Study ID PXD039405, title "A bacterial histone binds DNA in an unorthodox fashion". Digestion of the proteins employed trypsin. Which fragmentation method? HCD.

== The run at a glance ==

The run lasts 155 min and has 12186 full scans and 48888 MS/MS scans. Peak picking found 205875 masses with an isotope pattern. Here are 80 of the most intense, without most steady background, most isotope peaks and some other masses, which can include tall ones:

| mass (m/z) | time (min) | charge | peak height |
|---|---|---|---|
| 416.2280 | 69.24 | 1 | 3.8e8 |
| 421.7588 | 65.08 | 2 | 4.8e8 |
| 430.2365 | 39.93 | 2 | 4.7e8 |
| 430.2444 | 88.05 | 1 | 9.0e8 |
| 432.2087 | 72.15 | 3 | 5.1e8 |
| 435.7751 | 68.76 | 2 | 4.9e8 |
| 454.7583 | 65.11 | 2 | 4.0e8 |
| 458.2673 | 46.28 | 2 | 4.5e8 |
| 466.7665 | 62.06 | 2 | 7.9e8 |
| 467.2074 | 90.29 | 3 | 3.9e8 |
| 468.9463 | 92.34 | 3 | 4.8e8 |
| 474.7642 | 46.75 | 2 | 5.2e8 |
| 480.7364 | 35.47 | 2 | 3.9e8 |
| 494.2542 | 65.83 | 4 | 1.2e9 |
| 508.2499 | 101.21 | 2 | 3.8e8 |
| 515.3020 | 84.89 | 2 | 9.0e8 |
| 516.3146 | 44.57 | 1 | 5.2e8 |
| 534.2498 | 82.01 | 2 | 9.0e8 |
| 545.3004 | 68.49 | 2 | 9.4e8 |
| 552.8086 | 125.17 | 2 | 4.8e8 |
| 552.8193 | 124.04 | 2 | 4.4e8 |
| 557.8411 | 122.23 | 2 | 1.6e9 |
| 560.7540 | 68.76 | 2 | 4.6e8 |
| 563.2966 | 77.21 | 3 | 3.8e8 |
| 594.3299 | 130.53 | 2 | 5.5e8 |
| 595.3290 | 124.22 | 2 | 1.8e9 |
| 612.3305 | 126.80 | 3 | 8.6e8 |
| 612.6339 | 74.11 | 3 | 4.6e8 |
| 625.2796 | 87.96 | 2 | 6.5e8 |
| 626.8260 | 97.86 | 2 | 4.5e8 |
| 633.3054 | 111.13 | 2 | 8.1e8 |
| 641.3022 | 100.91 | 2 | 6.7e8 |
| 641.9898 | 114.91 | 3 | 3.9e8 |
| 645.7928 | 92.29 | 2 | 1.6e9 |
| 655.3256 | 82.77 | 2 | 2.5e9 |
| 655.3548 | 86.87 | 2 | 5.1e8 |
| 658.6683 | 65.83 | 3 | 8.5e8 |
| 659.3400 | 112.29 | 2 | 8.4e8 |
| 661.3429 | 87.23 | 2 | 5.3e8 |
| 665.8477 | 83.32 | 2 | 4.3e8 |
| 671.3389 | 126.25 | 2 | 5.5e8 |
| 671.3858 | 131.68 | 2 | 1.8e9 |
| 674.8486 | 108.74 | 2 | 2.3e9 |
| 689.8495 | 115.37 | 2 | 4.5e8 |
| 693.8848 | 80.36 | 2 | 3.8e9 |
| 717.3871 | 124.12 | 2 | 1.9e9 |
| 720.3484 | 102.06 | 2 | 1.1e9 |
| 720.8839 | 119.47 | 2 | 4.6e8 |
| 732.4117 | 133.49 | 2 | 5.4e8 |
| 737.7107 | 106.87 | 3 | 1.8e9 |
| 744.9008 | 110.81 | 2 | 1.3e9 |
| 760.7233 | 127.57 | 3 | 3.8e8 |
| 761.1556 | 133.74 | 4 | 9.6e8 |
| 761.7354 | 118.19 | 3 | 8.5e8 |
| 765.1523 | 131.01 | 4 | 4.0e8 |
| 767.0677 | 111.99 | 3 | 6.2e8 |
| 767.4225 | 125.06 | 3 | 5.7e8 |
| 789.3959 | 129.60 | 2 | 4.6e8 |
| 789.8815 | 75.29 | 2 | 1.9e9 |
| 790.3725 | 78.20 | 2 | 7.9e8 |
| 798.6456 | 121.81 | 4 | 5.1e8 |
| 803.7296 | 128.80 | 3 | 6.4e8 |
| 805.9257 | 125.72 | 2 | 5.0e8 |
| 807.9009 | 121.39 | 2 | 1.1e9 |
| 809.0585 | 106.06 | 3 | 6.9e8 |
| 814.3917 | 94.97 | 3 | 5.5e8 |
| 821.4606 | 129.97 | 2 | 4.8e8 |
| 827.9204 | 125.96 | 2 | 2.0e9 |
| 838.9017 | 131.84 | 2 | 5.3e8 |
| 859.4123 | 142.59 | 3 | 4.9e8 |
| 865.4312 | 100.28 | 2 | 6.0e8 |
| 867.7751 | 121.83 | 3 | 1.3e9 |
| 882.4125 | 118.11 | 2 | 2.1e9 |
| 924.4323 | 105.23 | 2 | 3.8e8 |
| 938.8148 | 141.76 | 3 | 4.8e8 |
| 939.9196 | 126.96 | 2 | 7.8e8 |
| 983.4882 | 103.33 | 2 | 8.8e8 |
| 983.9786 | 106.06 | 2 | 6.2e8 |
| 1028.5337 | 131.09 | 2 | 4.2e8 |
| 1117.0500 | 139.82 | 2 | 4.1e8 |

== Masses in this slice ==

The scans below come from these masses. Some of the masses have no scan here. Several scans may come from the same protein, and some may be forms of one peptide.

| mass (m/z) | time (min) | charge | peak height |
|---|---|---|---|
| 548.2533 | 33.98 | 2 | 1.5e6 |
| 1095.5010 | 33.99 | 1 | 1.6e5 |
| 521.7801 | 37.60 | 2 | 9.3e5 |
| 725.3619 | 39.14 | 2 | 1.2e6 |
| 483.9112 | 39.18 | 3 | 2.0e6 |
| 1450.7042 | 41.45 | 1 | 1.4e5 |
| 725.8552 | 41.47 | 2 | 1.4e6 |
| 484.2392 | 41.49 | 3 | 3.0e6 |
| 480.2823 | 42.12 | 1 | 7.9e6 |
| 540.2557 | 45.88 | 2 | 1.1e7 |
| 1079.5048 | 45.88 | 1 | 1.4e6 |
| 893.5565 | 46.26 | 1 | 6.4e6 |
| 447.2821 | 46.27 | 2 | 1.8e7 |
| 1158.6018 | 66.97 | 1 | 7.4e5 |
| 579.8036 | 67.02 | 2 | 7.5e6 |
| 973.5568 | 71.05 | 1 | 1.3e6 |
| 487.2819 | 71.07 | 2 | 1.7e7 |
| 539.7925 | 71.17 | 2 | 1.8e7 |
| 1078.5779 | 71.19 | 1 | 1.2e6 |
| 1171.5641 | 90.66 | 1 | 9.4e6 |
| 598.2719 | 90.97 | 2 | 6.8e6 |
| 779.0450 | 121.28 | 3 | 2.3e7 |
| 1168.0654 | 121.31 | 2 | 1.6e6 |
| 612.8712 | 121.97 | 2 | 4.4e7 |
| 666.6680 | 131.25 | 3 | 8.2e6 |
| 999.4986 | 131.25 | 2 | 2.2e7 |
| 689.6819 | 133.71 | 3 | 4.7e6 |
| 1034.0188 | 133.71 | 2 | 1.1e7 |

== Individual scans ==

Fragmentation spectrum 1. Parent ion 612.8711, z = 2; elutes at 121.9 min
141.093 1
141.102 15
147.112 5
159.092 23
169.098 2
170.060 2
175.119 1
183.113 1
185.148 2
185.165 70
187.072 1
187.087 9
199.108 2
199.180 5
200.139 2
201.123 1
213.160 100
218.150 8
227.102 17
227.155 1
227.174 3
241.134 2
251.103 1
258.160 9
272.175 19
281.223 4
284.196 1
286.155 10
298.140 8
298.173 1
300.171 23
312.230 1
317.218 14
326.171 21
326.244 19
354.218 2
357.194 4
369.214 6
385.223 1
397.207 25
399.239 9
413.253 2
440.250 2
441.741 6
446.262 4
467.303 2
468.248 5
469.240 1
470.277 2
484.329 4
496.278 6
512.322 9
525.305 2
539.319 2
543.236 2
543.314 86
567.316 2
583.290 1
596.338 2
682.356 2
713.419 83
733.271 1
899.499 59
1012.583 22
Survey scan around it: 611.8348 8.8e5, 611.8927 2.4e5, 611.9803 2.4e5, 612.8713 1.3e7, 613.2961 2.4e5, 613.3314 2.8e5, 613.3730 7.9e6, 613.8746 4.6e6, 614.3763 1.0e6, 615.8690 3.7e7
Annotated peaks: 147.112 y(1) +K, 218.150 y(2) +A, 317.218 y(3) +V, 446.262 y(4) +E, 543.314 y(5) +P, 713.419 y(7) +VA, 899.499 y(8) +W, 1012.583 y(9) +L, 213.160 b(2) +VL, 326.244 b(3) +L, 512.322 b(4) +W, 200.139 y(2)-H2O, 201.123 y(2)-NH3, 525.305 y(5)-H2O, 596.338 y(6)-H2O, 441.741 y(8)-NH3^2, 185.165 a(2), 484.329 a(4), 141.102 internal AP-CO, 169.098 internal AP, 199.108 internal PE-CO, 199.180 internal LL-CO, 227.102 internal PE, 227.174 internal LL, 258.160 internal WV-CO, 272.175 internal LW-CO, 286.155 internal WV, 298.140 internal APE, 300.171 internal LW, 326.171 internal PEV, 357.194 internal WVA, 397.207 internal VAPE, 399.239 internal LWV, 413.253 internal LLW, 470.277 internal LWVA, 159.092 W immonium
Top candidate: VLLWVAPEVAK - very strong, 99%

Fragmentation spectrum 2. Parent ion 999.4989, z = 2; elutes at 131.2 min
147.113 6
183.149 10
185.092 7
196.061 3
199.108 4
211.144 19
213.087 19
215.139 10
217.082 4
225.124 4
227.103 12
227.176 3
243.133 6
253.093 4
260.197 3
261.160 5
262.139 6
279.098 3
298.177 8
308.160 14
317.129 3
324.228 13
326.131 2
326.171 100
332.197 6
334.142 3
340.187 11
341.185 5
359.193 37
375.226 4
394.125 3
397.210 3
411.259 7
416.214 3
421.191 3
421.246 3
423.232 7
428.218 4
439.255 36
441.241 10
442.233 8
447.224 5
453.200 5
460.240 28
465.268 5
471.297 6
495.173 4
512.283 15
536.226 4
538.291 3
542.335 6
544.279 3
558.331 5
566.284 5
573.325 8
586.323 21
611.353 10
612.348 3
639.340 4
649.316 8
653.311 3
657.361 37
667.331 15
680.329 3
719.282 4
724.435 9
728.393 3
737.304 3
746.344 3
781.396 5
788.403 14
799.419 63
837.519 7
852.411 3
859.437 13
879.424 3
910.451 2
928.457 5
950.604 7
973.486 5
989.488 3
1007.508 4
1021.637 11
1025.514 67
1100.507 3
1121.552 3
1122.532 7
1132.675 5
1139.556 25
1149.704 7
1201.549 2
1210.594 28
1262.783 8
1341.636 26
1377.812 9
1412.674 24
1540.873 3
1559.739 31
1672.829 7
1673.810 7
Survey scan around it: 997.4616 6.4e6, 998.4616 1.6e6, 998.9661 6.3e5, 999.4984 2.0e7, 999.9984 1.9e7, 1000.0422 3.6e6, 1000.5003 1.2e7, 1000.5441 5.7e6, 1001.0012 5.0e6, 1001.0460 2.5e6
Annotated peaks: 147.113 y(1) +K, 262.139 y(2) +D, 359.193 y(3) +P, 460.240 y(4) +T, 573.325 y(5) +I, 799.419 y(7) +PE, 928.457 y(8) +E, 1025.514 y(9) +P, 1139.556 y(10) +N, 1210.594 y(11) +A, 1341.636 y(12) +M, 1412.674 y(13) +A, 1559.739 y(14) +F, 1672.829 y(15) +I, 213.087 b(2) +DP, 326.171 b(3) +I, 439.255 b(4) +I, 586.323 b(5) +F, 657.361 b(6) +A, 788.403 b(7) +M, 859.437 b(8) +A, 973.486 b(9) +N, 341.185 y(3)-H2O, 442.233 y(4)-H2O, 910.451 y(8)-H2O, 1007.508 y(9)-H2O, 1121.552 y(10)-H2O, 1122.532 y(10)-NH3, 308.160 b(3)-H2O, 421.246 b(4)-H2O, 185.092 a(2), 298.177 a(3), 411.259 a(4), 558.331 a(5), 183.149 internal PI-CO, 199.108 internal TP, 211.144 internal PI, 215.139 internal IT, 227.103 internal PE, 227.176 internal II, 261.160 internal IF, 317.129 internal MAN, 324.228 internal PII, 332.197 internal IFA, 340.187 internal PEI, 421.191 internal FAMA, 453.200 internal PEPE, 471.297 internal PIIF, 542.335 internal PIIFA, 566.284 internal PEPEI, 653.311 internal PEITPD, 667.331 internal PEPEIT
Top candidate: DPIIFAMANPEPEITPDK - very strong, 99%
Further peaks fit a co-eluting peptide: ELTDYDLQALLLVHDLK (2+, m/z 1000.05): 243.133 b(2), 260.197 y(2), 375.226 y(3), 512.283 y(4), 611.353 y(5), 724.435 y(6), 737.304 b(6), 837.519 y(7), 950.604 y(8), 1021.637 y(9), 1149.704 y(10), 1262.783 y(11), 1377.812 y(12), 1540.873 y(13)

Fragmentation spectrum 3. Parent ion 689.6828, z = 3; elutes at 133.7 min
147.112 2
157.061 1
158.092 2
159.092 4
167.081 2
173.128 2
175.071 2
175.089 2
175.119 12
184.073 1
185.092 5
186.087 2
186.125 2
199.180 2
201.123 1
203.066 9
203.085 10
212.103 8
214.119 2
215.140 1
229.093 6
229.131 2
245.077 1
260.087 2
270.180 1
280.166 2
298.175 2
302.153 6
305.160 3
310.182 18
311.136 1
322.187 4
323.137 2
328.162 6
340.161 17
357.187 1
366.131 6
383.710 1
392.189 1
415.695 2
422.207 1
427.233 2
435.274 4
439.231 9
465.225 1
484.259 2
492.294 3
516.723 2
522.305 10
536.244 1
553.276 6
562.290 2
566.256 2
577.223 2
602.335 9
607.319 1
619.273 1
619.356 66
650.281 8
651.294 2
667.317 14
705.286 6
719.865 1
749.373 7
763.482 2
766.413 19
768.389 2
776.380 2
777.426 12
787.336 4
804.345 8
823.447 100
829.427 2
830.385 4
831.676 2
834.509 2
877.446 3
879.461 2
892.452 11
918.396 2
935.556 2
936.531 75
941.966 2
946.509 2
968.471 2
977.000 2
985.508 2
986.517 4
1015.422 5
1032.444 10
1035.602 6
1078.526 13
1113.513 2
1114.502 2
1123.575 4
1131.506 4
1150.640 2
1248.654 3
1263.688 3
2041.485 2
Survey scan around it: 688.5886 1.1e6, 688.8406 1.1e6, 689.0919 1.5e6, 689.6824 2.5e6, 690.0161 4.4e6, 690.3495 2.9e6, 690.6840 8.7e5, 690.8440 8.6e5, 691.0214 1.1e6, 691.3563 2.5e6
Annotated peaks: 175.119 y(1) +R, 322.187 y(2) +F, 435.274 y(3) +I, 522.305 y(4) +S, 619.356 y(5) +P, 310.182 y(5)^2, 766.413 y(6) +F, 383.710 y(6)^2, 823.447 y(7) +G, 936.531 y(8) +L, 1035.602 y(9) +V, 1263.688 y(11) +NN, 203.066 b(2) +SD, 366.131 b(3) +Y, 577.223 b(5) +PN, 705.286 b(6) +Q, 804.345 b(7) +V, 918.396 b(8) +N, 1032.444 b(9) +N, 1131.506 b(10) +V, 158.092 y(1)-NH3, 305.160 y(2)-NH3, 602.335 y(5)-NH3, 787.336 b(7)-NH3, 1015.422 b(9)-NH3, 1113.513 b(10)-H2O, 175.071 a(2), 167.081 internal PS-H2O, 173.128 internal SI-CO, 185.092 internal PS, 186.125 internal VN-CO, 201.123 internal SI, 212.103 internal PN, 214.119 internal VN, 229.093 internal NN, 270.180 internal VLG, 280.166 internal PSI-H2O, 298.175 internal PSI, 328.162 internal VNN, 340.161 internal PNQ, 427.233 internal VNNV, 439.231 internal PNQV, 553.276 internal PNQVN, 667.317 internal PNQVNN
Top candidate: SDYPNQVNNVLGFPSIFR - very strong, 99%

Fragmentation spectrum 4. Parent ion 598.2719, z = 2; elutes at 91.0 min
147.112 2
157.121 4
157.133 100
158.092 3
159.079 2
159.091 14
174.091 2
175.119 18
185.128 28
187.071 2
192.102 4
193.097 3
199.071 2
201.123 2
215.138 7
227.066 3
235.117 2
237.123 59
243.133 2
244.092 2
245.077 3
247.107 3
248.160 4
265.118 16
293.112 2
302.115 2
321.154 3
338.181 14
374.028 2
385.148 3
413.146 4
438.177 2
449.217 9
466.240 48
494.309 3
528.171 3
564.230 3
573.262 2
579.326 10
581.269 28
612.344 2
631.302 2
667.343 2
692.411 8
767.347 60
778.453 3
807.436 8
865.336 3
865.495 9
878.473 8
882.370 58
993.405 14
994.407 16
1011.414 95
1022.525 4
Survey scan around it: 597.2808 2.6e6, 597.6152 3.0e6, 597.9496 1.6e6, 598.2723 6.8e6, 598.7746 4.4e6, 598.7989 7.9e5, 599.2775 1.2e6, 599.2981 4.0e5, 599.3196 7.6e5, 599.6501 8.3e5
Annotated peaks: 175.119 y(1) +R, 338.181 y(2) +Y, 466.240 y(3) +Q, 581.269 y(4) +D, 767.347 y(5) +W, 882.370 y(6) +D, 1011.414 y(7) +E, 185.128 b(2) +AI, 158.092 y(1)-NH3, 321.154 y(2)-NH3, 449.217 y(3)-NH3, 993.405 y(7)-H2O, 157.133 a(2), 215.138 internal IE-CO, 227.066 internal ED-H2O, 243.133 internal IE, 244.092 internal DQ, 245.077 internal ED, 302.115 internal DW, 159.091 W immonium, 994.407 y(7)-H2O+i
Top candidate: AIEDWDQYR - very strong, 99%

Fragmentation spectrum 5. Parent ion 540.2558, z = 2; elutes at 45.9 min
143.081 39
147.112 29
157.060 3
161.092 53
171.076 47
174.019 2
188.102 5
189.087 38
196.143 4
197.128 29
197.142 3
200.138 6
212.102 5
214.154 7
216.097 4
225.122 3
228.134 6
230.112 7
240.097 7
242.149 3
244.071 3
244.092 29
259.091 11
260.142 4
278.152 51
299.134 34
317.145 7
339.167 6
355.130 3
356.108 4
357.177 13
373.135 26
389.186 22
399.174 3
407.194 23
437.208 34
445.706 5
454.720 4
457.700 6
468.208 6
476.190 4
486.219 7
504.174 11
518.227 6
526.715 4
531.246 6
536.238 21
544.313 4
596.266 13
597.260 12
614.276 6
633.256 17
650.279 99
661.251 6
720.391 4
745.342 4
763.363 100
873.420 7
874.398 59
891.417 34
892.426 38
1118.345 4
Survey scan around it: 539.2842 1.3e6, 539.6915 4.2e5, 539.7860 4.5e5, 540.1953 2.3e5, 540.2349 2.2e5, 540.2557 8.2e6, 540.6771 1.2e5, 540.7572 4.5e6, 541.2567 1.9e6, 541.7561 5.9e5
Annotated peaks: 147.112 y(1) +K, 278.152 y(2) +M, 407.194 y(3) +E, 536.238 y(4) +E, 650.279 y(5) +N, 763.363 y(6) +I, 891.417 y(7) +Q, 189.087 b(2) +ST, 317.145 b(3) +Q, 260.142 y(2)-H2O, 389.186 y(3)-H2O, 518.227 y(4)-H2O, 633.256 y(5)-NH3, 873.420 y(7)-H2O, 874.398 y(7)-NH3, 437.208 y(7)-H2O^2, 171.076 b(2)-H2O, 299.134 b(3)-H2O, 161.092 a(2), 531.246 parent-H2O^2, 200.138 internal IN-CO, 212.102 internal TQ-H2O, 214.154 internal QI-CO, 216.097 internal NE-CO, 228.134 internal IN, 230.112 internal TQ, 242.149 internal QI, 244.092 internal NE, 259.091 internal EE, 339.167 internal INE-H2O, 357.177 internal INE, 373.135 internal NEE, 486.219 internal INEE, 504.174 internal NEEM, 892.426 y(7)+i
Top candidate: STQINEEMK - very strong, 99%

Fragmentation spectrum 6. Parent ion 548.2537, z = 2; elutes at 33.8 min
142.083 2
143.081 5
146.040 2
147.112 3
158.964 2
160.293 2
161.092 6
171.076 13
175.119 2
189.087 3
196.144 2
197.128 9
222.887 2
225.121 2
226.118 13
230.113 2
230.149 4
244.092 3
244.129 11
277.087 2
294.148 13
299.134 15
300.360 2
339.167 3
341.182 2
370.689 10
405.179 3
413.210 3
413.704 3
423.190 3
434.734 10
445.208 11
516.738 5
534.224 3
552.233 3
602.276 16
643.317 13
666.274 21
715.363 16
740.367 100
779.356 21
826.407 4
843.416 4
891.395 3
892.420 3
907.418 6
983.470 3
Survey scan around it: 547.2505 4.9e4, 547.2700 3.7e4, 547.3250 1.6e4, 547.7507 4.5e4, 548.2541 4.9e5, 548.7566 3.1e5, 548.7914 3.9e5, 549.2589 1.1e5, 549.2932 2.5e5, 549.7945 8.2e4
Compared with scan 5, this peptide measures about 16.00 Da heavier. Shared peaks include that scan's b(2) and y(1). Moved by the same mass: that scan's y(2) to 294.148, y(3) to 423.190, y(4) to 552.233, y(5) to 666.274, y(6) to 779.356.
Annotated peaks: 147.112 y(1) +K, 294.148 y(2) +M[Oxidation], 423.190 y(3) +E, 552.233 y(4) +E, 666.274 y(5) +N, 779.356 y(6) +I, 907.418 y(7) +Q, 189.087 b(2) +ST, 230.149 y(2)-CH4SO, 405.179 y(3)-H2O, 534.224 y(4)-H2O, 602.276 y(5)-CH4SO, 715.363 y(6)-CH4SO, 843.416 y(7)-CH4SO, 445.208 y(7)-H2O^2, 171.076 b(2)-H2O, 299.134 b(3)-H2O, 161.092 a(2)
Top candidate: STQINEEM[Oxidation]K - very strong, 99%

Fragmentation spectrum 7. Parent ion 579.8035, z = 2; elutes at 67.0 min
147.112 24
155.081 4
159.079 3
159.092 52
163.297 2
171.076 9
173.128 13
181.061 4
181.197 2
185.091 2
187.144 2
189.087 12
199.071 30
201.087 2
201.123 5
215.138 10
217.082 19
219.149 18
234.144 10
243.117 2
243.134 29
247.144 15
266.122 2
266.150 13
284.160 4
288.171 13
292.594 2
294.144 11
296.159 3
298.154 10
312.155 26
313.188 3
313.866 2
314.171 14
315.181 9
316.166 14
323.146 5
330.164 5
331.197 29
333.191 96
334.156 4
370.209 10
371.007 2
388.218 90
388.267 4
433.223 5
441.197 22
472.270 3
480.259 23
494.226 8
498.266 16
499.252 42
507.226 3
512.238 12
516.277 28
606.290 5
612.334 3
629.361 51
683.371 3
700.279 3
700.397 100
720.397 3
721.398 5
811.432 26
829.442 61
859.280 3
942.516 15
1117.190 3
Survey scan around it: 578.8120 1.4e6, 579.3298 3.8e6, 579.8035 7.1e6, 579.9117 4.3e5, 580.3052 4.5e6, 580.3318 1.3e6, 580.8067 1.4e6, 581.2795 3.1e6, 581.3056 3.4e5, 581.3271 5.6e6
Annotated peaks: 147.112 y(1) +K, 234.144 y(2) +S, 331.197 y(3) +P, 388.218 y(4) +G, 516.277 y(5) +Q, 629.361 y(6) +L, 315.181 y(6)^2, 700.397 y(7) +A, 829.442 y(8) +E, 942.516 y(9) +L, 217.082 b(2) +ES, 330.164 b(3) +L, 313.188 y(3)-H2O, 314.171 y(3)-NH3, 370.209 y(4)-H2O, 498.266 y(5)-H2O, 499.252 y(5)-NH3, 612.334 y(6)-NH3, 683.371 y(7)-NH3, 811.432 y(8)-H2O, 199.071 b(2)-H2O, 312.155 b(3)-H2O, 441.197 b(4)-H2O, 512.238 b(5)-H2O, 189.087 a(2), 155.081 internal GP, 173.128 internal SL-CO, 185.091 internal PS, 201.087 internal EA, 201.123 internal SL, 215.138 internal LE-CO, 243.134 internal LE
Top candidate: ESLEALQGPSK - very strong, 99%

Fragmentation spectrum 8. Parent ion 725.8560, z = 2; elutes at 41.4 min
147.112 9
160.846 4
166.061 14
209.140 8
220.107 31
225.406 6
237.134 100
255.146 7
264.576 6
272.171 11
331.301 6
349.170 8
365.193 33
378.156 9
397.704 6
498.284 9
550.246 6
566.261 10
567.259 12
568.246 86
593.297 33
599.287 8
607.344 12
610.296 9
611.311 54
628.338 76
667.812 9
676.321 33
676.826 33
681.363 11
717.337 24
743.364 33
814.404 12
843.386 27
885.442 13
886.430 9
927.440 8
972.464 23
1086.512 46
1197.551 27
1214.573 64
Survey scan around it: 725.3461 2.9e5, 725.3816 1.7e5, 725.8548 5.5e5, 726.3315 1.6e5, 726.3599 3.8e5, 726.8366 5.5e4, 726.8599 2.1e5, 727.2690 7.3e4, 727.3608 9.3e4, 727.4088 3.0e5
Annotated peaks: 272.171 y(2) +PR, 628.338 y(6), 743.364 y(7) +N[Deamidated], 814.404 y(8) +A, 885.442 y(9) +A, 972.464 y(10) +S, 1086.512 y(11) +N, 1214.573 y(12) +Q, 676.321 y(13)^2 +H, 237.134 b(2) +VH, 365.193 b(3) +Q, 566.261 b(5) +NS, 255.146 y(2)-NH3, 611.311 y(6)-NH3, 1197.551 y(12)-NH3, 667.812 y(13)-NH3^2, 209.140 a(2), 717.337 parent-NH3^2, 676.826 y(13)^2+i
Top candidate: VHQNSAAN[Deamidated]GGELPR - very strong, 99%

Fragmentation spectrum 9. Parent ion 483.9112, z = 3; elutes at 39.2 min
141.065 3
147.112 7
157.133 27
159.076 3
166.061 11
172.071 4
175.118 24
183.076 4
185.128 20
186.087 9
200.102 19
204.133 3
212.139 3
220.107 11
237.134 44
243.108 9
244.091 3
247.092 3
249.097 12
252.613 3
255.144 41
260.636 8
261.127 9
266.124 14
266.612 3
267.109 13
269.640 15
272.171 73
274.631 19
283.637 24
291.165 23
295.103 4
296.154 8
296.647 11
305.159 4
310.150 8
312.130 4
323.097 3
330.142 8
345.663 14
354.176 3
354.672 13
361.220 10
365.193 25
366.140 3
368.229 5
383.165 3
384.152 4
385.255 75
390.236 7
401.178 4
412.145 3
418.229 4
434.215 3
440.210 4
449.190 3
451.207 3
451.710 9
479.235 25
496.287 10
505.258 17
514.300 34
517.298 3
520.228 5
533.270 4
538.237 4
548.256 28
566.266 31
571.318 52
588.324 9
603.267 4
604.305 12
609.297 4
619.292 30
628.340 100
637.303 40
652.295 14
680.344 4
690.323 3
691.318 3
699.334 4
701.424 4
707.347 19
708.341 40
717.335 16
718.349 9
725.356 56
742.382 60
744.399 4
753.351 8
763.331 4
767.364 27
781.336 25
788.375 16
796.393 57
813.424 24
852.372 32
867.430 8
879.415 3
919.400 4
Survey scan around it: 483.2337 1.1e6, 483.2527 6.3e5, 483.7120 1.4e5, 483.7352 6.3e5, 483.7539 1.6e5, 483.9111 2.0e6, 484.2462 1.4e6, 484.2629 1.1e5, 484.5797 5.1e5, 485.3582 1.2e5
Compared with scan 8, the neutral mass is about 0.99 Da lighter. Shared peaks include that scan's b(2), b(3), b(5), y(2) and y(6). Moved by the same mass: scan 8's y(7) to 742.382, y(8) to 813.424.
Annotated peaks: 175.118 y(1) +R, 272.171 y(2) +P, 385.255 y(3) +L, 514.300 y(4) +E, 571.318 y(5) +G, 628.340 y(6) +G, 742.382 y(7) +N, 813.424 y(8) +A, 237.134 b(2) +VH, 365.193 b(3) +Q, 479.235 b(4) +N, 566.266 b(5) +S, 283.637 b(5)^2, 637.303 b(6) +A, 708.341 b(7) +A, 354.672 b(7)^2, 440.210 b(9)^2 +NG, 255.144 y(2)-NH3, 368.229 y(3)-NH3, 496.287 y(4)-H2O, 725.356 y(7)-NH3, 796.393 y(8)-NH3, 867.430 y(9)-NH3, 434.215 y(9)-NH3^2, 548.256 b(5)-H2O, 274.631 b(5)-H2O^2, 619.292 b(6)-H2O, 310.150 b(6)-H2O^2, 690.323 b(7)-H2O, 691.318 b(7)-NH3, 919.400 b(10)-NH3, 680.344 a(7), 141.065 internal SA-H2O, 159.076 internal SA, 172.071 internal NG, 186.087 internal AN, 243.108 internal QN, 244.091 internal GGE, 266.124 internal HQ, 312.130 internal QNS-H2O, 330.142 internal QNS, 401.178 internal QNSA
Top candidate: VHQNSAANGGELPR - very strong, 99%

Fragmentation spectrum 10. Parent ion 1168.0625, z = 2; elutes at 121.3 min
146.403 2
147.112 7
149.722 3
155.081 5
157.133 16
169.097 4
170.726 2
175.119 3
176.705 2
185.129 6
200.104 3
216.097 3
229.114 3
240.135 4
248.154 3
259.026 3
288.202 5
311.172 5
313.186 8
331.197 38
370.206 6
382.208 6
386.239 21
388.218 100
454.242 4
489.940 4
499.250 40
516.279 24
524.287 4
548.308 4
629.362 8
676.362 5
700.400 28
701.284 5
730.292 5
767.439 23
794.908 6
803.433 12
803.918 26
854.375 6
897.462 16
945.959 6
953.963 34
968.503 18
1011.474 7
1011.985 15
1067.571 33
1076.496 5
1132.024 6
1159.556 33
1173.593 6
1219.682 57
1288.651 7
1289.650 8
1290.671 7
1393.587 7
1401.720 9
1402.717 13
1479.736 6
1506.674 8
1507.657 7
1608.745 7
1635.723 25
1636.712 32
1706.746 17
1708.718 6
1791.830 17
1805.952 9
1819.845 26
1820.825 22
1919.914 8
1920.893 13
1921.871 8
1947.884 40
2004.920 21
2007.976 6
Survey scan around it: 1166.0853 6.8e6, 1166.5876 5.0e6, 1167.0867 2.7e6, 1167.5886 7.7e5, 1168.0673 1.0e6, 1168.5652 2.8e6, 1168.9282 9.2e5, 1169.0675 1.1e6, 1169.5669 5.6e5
Compared with scan 7, this peptide measures about 1176.52 Da heavier. Shared peaks include scan 7's y(1), y(3), y(4), y(5), y(6) and y(7). Moved by the same mass: scan 7's b(2) to 1393.587 (b(11) here), b(3) to 1506.674 (b(12) here).
Annotated peaks: 147.112 y(1) +K, 331.197 y(3) +PS, 388.218 y(4) +G, 516.279 y(5) +Q, 629.362 y(6) +L, 700.400 y(7) +A, 953.963 y(16)^2, 1011.474 y(17)^2 +D, 185.129 b(2) +AI, 730.292 b(6), 1393.587 b(11), 1506.674 b(12) +L, 1635.723 b(13) +E, 1706.746 b(14) +A, 1819.845 b(15) +L, 1947.884 b(16) +Q, 2004.920 b(17) +G, 313.186 y(3)-H2O, 370.206 y(4)-H2O, 499.250 y(5)-NH3, 794.908 y(14)-NH3^2, 157.133 a(2), 1919.914 a(16), 1159.556 parent-NH3^2, 155.081 internal GP
Top candidate: AIEDWDQYRESLEALQGPSK - very strong, 99%

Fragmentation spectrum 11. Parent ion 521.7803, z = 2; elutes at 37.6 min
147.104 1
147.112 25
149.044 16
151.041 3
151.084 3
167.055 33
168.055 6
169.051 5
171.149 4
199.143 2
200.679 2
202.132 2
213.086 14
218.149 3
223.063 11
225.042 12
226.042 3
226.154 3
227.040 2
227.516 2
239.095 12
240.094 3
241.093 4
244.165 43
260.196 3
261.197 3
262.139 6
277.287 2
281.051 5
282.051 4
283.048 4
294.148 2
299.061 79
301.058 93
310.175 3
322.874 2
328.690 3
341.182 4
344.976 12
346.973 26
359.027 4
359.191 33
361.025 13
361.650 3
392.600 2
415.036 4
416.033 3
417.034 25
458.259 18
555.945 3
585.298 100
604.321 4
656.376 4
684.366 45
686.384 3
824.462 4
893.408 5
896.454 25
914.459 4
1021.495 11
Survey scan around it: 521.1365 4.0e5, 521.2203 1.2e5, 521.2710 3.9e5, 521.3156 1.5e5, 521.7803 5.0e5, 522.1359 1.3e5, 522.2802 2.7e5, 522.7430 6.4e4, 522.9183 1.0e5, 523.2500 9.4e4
Annotated peaks: 147.112 y(1) +K, 262.139 y(2) +D, 359.191 y(3) +P, 458.259 y(4) +V, 585.298 b(5), 684.366 b(6) +V, 341.182 y(3)-H2O
Top candidate: LAREDVPDK - very strong, 99%

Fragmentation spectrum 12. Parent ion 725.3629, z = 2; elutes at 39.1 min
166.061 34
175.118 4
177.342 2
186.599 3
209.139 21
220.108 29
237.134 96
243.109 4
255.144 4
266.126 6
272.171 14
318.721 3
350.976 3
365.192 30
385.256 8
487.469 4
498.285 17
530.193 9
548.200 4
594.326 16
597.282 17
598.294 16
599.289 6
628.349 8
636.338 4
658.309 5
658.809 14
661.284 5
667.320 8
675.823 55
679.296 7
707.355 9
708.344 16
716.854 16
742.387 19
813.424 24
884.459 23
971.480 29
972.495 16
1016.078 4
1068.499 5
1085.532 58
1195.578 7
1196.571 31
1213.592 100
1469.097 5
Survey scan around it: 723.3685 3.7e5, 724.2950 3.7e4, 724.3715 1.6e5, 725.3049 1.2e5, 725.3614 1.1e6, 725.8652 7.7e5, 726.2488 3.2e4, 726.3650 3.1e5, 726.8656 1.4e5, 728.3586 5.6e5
Same neutral mass as scan 9, at another charge and at about the same time. Recurring here: scan 9's b(3), b(7), y(1), y(2), y(3), y(6), y(7) and y(8).
Annotated peaks: 175.118 y(1) +R, 272.171 y(2) +P, 385.256 y(3) +L, 628.349 y(6) +GGE, 742.387 y(7) +N, 813.424 y(8) +A, 884.459 y(9) +A, 971.480 y(10) +S, 1085.532 y(11) +N, 1213.592 y(12) +Q, 675.823 y(13)^2 +H, 237.134 b(2) +VH, 365.192 b(3) +Q, 708.344 b(7), 255.144 y(2)-NH3, 1068.499 y(11)-NH3, 1195.578 y(12)-H2O, 1196.571 y(12)-NH3, 598.294 y(12)-H2O^2, 667.320 y(13)-NH3^2, 209.139 a(2), 716.854 parent-NH3^2, 243.109 internal QN, 266.126 internal HQ
Top candidate: VHQNSAANGGELPR - very strong, 99%

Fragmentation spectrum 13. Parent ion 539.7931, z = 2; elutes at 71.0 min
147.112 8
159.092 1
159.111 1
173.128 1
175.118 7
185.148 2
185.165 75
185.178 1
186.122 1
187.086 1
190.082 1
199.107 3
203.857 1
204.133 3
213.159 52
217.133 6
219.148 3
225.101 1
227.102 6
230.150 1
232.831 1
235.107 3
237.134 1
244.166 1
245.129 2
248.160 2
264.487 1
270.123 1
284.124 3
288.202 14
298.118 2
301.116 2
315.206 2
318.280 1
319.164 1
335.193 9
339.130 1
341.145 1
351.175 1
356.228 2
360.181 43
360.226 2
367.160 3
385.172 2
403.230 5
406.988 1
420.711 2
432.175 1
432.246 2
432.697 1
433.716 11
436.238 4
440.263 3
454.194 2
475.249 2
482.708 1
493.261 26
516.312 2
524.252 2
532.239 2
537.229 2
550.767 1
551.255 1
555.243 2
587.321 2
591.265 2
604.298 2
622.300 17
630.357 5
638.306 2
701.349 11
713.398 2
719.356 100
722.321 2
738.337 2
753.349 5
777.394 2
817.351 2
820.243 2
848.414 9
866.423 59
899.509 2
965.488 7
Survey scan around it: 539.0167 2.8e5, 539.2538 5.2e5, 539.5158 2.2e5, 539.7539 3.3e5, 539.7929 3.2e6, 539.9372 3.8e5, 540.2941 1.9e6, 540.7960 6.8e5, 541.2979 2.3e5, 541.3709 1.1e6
Annotated peaks: 147.112 y(1) +K, 248.160 y(2) +T, 335.193 y(3) +S, 436.238 y(4) +T, 493.261 y(5) +G, 622.300 y(6) +E, 719.356 y(7) +P, 360.181 y(7)^2, 866.423 y(8) +F, 433.716 y(8)^2, 965.488 y(9) +V, 213.159 b(2) +IV, 360.226 b(3) +F, 230.150 y(2)-H2O, 475.249 y(5)-H2O, 604.298 y(6)-H2O, 701.349 y(7)-H2O, 351.175 y(7)-H2O^2, 848.414 y(8)-H2O, 185.165 a(2), 199.107 internal PE-CO, 217.133 internal FP-CO, 227.102 internal PE, 245.129 internal FP, 284.124 internal PEG, 385.172 internal PEGT
Top candidate: IVFPEGTSTK - very strong, 99%

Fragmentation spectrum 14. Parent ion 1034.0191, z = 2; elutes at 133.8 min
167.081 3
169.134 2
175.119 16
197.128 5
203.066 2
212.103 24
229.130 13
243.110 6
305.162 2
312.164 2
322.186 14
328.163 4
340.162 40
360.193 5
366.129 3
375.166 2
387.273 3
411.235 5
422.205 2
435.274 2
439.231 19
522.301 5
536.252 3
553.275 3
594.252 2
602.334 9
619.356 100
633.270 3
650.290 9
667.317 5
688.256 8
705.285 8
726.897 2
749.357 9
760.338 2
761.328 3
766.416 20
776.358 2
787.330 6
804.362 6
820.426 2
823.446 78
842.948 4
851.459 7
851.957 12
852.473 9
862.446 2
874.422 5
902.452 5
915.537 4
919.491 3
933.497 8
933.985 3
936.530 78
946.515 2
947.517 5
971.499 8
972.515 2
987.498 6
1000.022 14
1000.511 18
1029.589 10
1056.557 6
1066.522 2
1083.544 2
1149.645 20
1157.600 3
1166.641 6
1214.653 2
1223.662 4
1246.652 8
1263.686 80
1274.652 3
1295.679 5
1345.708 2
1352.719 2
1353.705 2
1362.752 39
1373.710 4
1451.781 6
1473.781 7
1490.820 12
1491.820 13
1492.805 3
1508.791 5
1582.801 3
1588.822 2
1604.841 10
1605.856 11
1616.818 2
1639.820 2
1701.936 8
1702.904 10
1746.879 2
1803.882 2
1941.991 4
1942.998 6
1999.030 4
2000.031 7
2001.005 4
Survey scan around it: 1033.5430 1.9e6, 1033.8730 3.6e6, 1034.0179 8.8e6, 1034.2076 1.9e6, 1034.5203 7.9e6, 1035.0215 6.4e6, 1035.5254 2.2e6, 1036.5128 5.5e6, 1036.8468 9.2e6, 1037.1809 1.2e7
The same neutral mass as scan 3, in a different charge state and at about the same time. The peaks in common include scan 3's y(2), y(3), y(4), y(5), y(6), y(7), y(8) and y(11).
Annotated peaks: 175.119 y(1) +R, 322.186 y(2) +F, 435.274 y(3) +I, 522.301 y(4) +S, 619.356 y(5) +P, 766.416 y(6) +F, 823.446 y(7) +G, 936.530 y(8) +L, 1149.645 y(10) +NV, 1263.686 y(11) +N, 1362.752 y(12) +V, 1490.820 y(13) +Q, 1604.841 y(14) +N, 851.459 y(15)^2 +P, 203.066 b(2) +SD, 366.129 b(3) +Y, 705.285 b(6) +PNQ, 804.362 b(7) +V, 305.162 y(2)-NH3, 602.334 y(5)-NH3, 1246.652 y(11)-NH3, 1473.781 y(13)-NH3, 842.948 y(15)-NH3^2, 688.256 b(6)-NH3, 787.330 b(7)-NH3, 776.358 a(7), 212.103 internal PN, 243.110 internal NQ, 328.163 internal VNN, 340.162 internal PNQ, 375.166 internal YPN, 439.231 internal PNQV, 553.275 internal PNQVN, 667.317 internal PNQVNN, 851.957 y(15)^2+i, 1491.820 y(13)+i, 1605.856 y(14)+i
Top candidate: SDYPNQVNNVLGFPSIFR - very strong, 99%

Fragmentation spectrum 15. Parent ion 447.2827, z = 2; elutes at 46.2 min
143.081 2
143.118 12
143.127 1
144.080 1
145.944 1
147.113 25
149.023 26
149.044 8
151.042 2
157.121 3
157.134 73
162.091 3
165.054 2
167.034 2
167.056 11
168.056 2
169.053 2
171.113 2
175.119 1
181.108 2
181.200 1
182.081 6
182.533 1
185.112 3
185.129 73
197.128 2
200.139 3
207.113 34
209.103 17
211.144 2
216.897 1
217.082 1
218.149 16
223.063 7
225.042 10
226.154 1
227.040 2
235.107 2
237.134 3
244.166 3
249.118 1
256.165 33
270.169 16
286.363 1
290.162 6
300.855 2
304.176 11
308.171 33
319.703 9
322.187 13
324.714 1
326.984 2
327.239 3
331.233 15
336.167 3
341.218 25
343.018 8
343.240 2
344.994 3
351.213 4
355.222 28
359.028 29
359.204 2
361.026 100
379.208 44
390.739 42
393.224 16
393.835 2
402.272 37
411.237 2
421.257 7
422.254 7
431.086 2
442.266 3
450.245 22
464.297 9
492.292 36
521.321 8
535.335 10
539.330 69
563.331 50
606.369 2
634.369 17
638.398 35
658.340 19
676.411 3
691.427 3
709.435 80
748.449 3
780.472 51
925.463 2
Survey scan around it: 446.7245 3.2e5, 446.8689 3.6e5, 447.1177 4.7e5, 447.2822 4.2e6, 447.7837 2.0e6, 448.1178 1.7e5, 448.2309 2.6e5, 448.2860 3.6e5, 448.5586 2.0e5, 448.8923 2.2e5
Annotated peaks: 147.113 y(1) +K, 218.149 y(2) +A, 331.233 y(3) +L, 402.272 y(4) +A, 539.330 y(5) +H, 270.169 y(5)^2, 638.398 y(6) +V, 319.703 y(6)^2, 709.435 y(7) +A, 355.222 y(7)^2, 780.472 y(8) +A, 390.739 y(8)^2, 185.129 b(2) +LA, 256.165 b(3) +A, 492.292 b(5) +VH, 563.331 b(6) +A, 676.411 b(7) +L, 200.139 y(2)-H2O, 157.134 a(2), 464.297 a(5), 535.335 a(6), 143.081 internal AA, 143.118 internal AV-CO, 171.113 internal AV, 181.108 internal HA-CO, 209.103 internal HA, 237.134 internal VH, 308.171 internal AVH, 322.187 internal HAL, 379.208 internal AAVH, 393.224 internal HALA, 421.257 internal VHAL
Top candidate: LAAVHALAK - very strong, 99%

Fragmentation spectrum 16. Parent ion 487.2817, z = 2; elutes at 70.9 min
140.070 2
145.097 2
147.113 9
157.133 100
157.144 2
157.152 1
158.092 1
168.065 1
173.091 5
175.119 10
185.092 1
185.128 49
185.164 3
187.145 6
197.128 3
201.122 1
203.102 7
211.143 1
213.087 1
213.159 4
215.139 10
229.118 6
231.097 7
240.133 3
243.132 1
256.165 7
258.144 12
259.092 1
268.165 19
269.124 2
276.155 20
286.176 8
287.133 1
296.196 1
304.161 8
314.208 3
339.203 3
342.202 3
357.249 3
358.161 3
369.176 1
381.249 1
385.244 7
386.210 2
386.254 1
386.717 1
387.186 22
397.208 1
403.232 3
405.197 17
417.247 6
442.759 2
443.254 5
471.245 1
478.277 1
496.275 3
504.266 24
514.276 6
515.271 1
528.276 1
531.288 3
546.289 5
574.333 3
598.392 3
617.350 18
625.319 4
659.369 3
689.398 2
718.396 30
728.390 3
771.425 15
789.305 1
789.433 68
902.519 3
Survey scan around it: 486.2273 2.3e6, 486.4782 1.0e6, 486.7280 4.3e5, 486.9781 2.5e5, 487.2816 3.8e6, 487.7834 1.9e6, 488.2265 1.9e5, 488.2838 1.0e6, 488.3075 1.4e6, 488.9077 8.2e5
Annotated peaks: 147.113 y(1) +K, 276.155 y(2) +E, 405.197 y(3) +E, 504.266 y(4) +V, 617.350 y(5) +L, 718.396 y(6) +T, 789.433 y(7) +A, 902.519 y(8) +L, 185.128 b(2) +AL, 256.165 b(3) +A, 258.144 y(2)-H2O, 387.186 y(3)-H2O, 771.425 y(7)-H2O, 442.759 y(8)-H2O^2, 443.254 y(8)-NH3^2, 339.203 b(4)-H2O, 157.133 a(2), 478.277 parent-H2O^2, 145.097 internal AT-CO, 173.091 internal AT, 185.164 internal LV-CO, 187.145 internal TL-CO, 197.128 internal TL-H2O, 201.122 internal VE-CO, 213.159 internal LV, 215.139 internal TL, 229.118 internal VE, 231.097 internal EE-CO, 259.092 internal EE, 268.165 internal LAT-H2O, 286.176 internal LAT, 296.196 internal TLV-H2O, 314.208 internal TLV, 342.202 internal LVE, 358.161 internal VEE, 385.244 internal ATLV, 471.245 internal LVEE
Top candidate: ALATLVEEK - very strong, 99%

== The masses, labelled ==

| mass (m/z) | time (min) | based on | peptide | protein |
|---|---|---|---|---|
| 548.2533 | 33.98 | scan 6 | STQINEEM[Oxidation]K | mdh |
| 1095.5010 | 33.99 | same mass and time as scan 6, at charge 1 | STQINEEM[Oxidation]K | mdh |
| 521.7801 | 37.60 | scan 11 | LAREDVPDK | mdh |
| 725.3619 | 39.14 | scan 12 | VHQNSAANGGELPR | mdh |
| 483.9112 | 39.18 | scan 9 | VHQNSAANGGELPR | mdh |
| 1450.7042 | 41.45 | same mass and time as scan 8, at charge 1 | VHQNSAAN[Deamidated]GGELPR | mdh |
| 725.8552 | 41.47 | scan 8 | VHQNSAAN[Deamidated]GGELPR | mdh |
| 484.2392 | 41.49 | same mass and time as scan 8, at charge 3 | VHQNSAAN[Deamidated]GGELPR | mdh |
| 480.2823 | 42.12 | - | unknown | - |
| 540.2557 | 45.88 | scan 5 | STQINEEMK | mdh |
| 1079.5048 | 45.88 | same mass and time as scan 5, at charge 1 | STQINEEMK | mdh |
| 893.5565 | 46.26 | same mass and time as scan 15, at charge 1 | LAAVHALAK | mdh |
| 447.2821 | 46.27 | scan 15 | LAAVHALAK | mdh |
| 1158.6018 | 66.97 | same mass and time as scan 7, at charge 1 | ESLEALQGPSK | mdh |
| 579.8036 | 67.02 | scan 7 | ESLEALQGPSK | mdh |
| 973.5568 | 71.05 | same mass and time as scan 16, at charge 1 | ALATLVEEK | mdh |
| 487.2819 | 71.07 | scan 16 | ALATLVEEK | mdh |
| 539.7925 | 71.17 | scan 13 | IVFPEGTSTK | mdh |
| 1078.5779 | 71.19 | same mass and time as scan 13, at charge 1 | IVFPEGTSTK | mdh |
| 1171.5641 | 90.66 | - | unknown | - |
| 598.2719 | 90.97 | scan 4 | AIEDWDQYR | mdh |
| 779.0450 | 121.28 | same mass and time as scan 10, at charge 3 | AIEDWDQYRESLEALQGPSK | mdh |
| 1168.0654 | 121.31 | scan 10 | AIEDWDQYRESLEALQGPSK | mdh |
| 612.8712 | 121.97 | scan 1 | VLLWVAPEVAK | mdh |
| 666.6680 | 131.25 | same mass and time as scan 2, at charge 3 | DPIIFAMANPEPEITPDK | mdh |
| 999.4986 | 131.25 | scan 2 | DPIIFAMANPEPEITPDK | mdh |
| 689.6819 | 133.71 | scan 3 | SDYPNQVNNVLGFPSIFR | mdh |
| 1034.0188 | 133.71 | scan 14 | SDYPNQVNNVLGFPSIFR | mdh |

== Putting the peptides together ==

- Scans 1, 2, 3, 4, 5, 6, 7, 8, 9, 10, 11, 12, 13, 14, 15 and 16: 12 peptides of Malate dehydrogenase (mdh, Q6MM15). These scans cover residues 169-186, 201-218, 225-251, 277-287, 298-317, 327-350 and 354-362 of its 657 residues.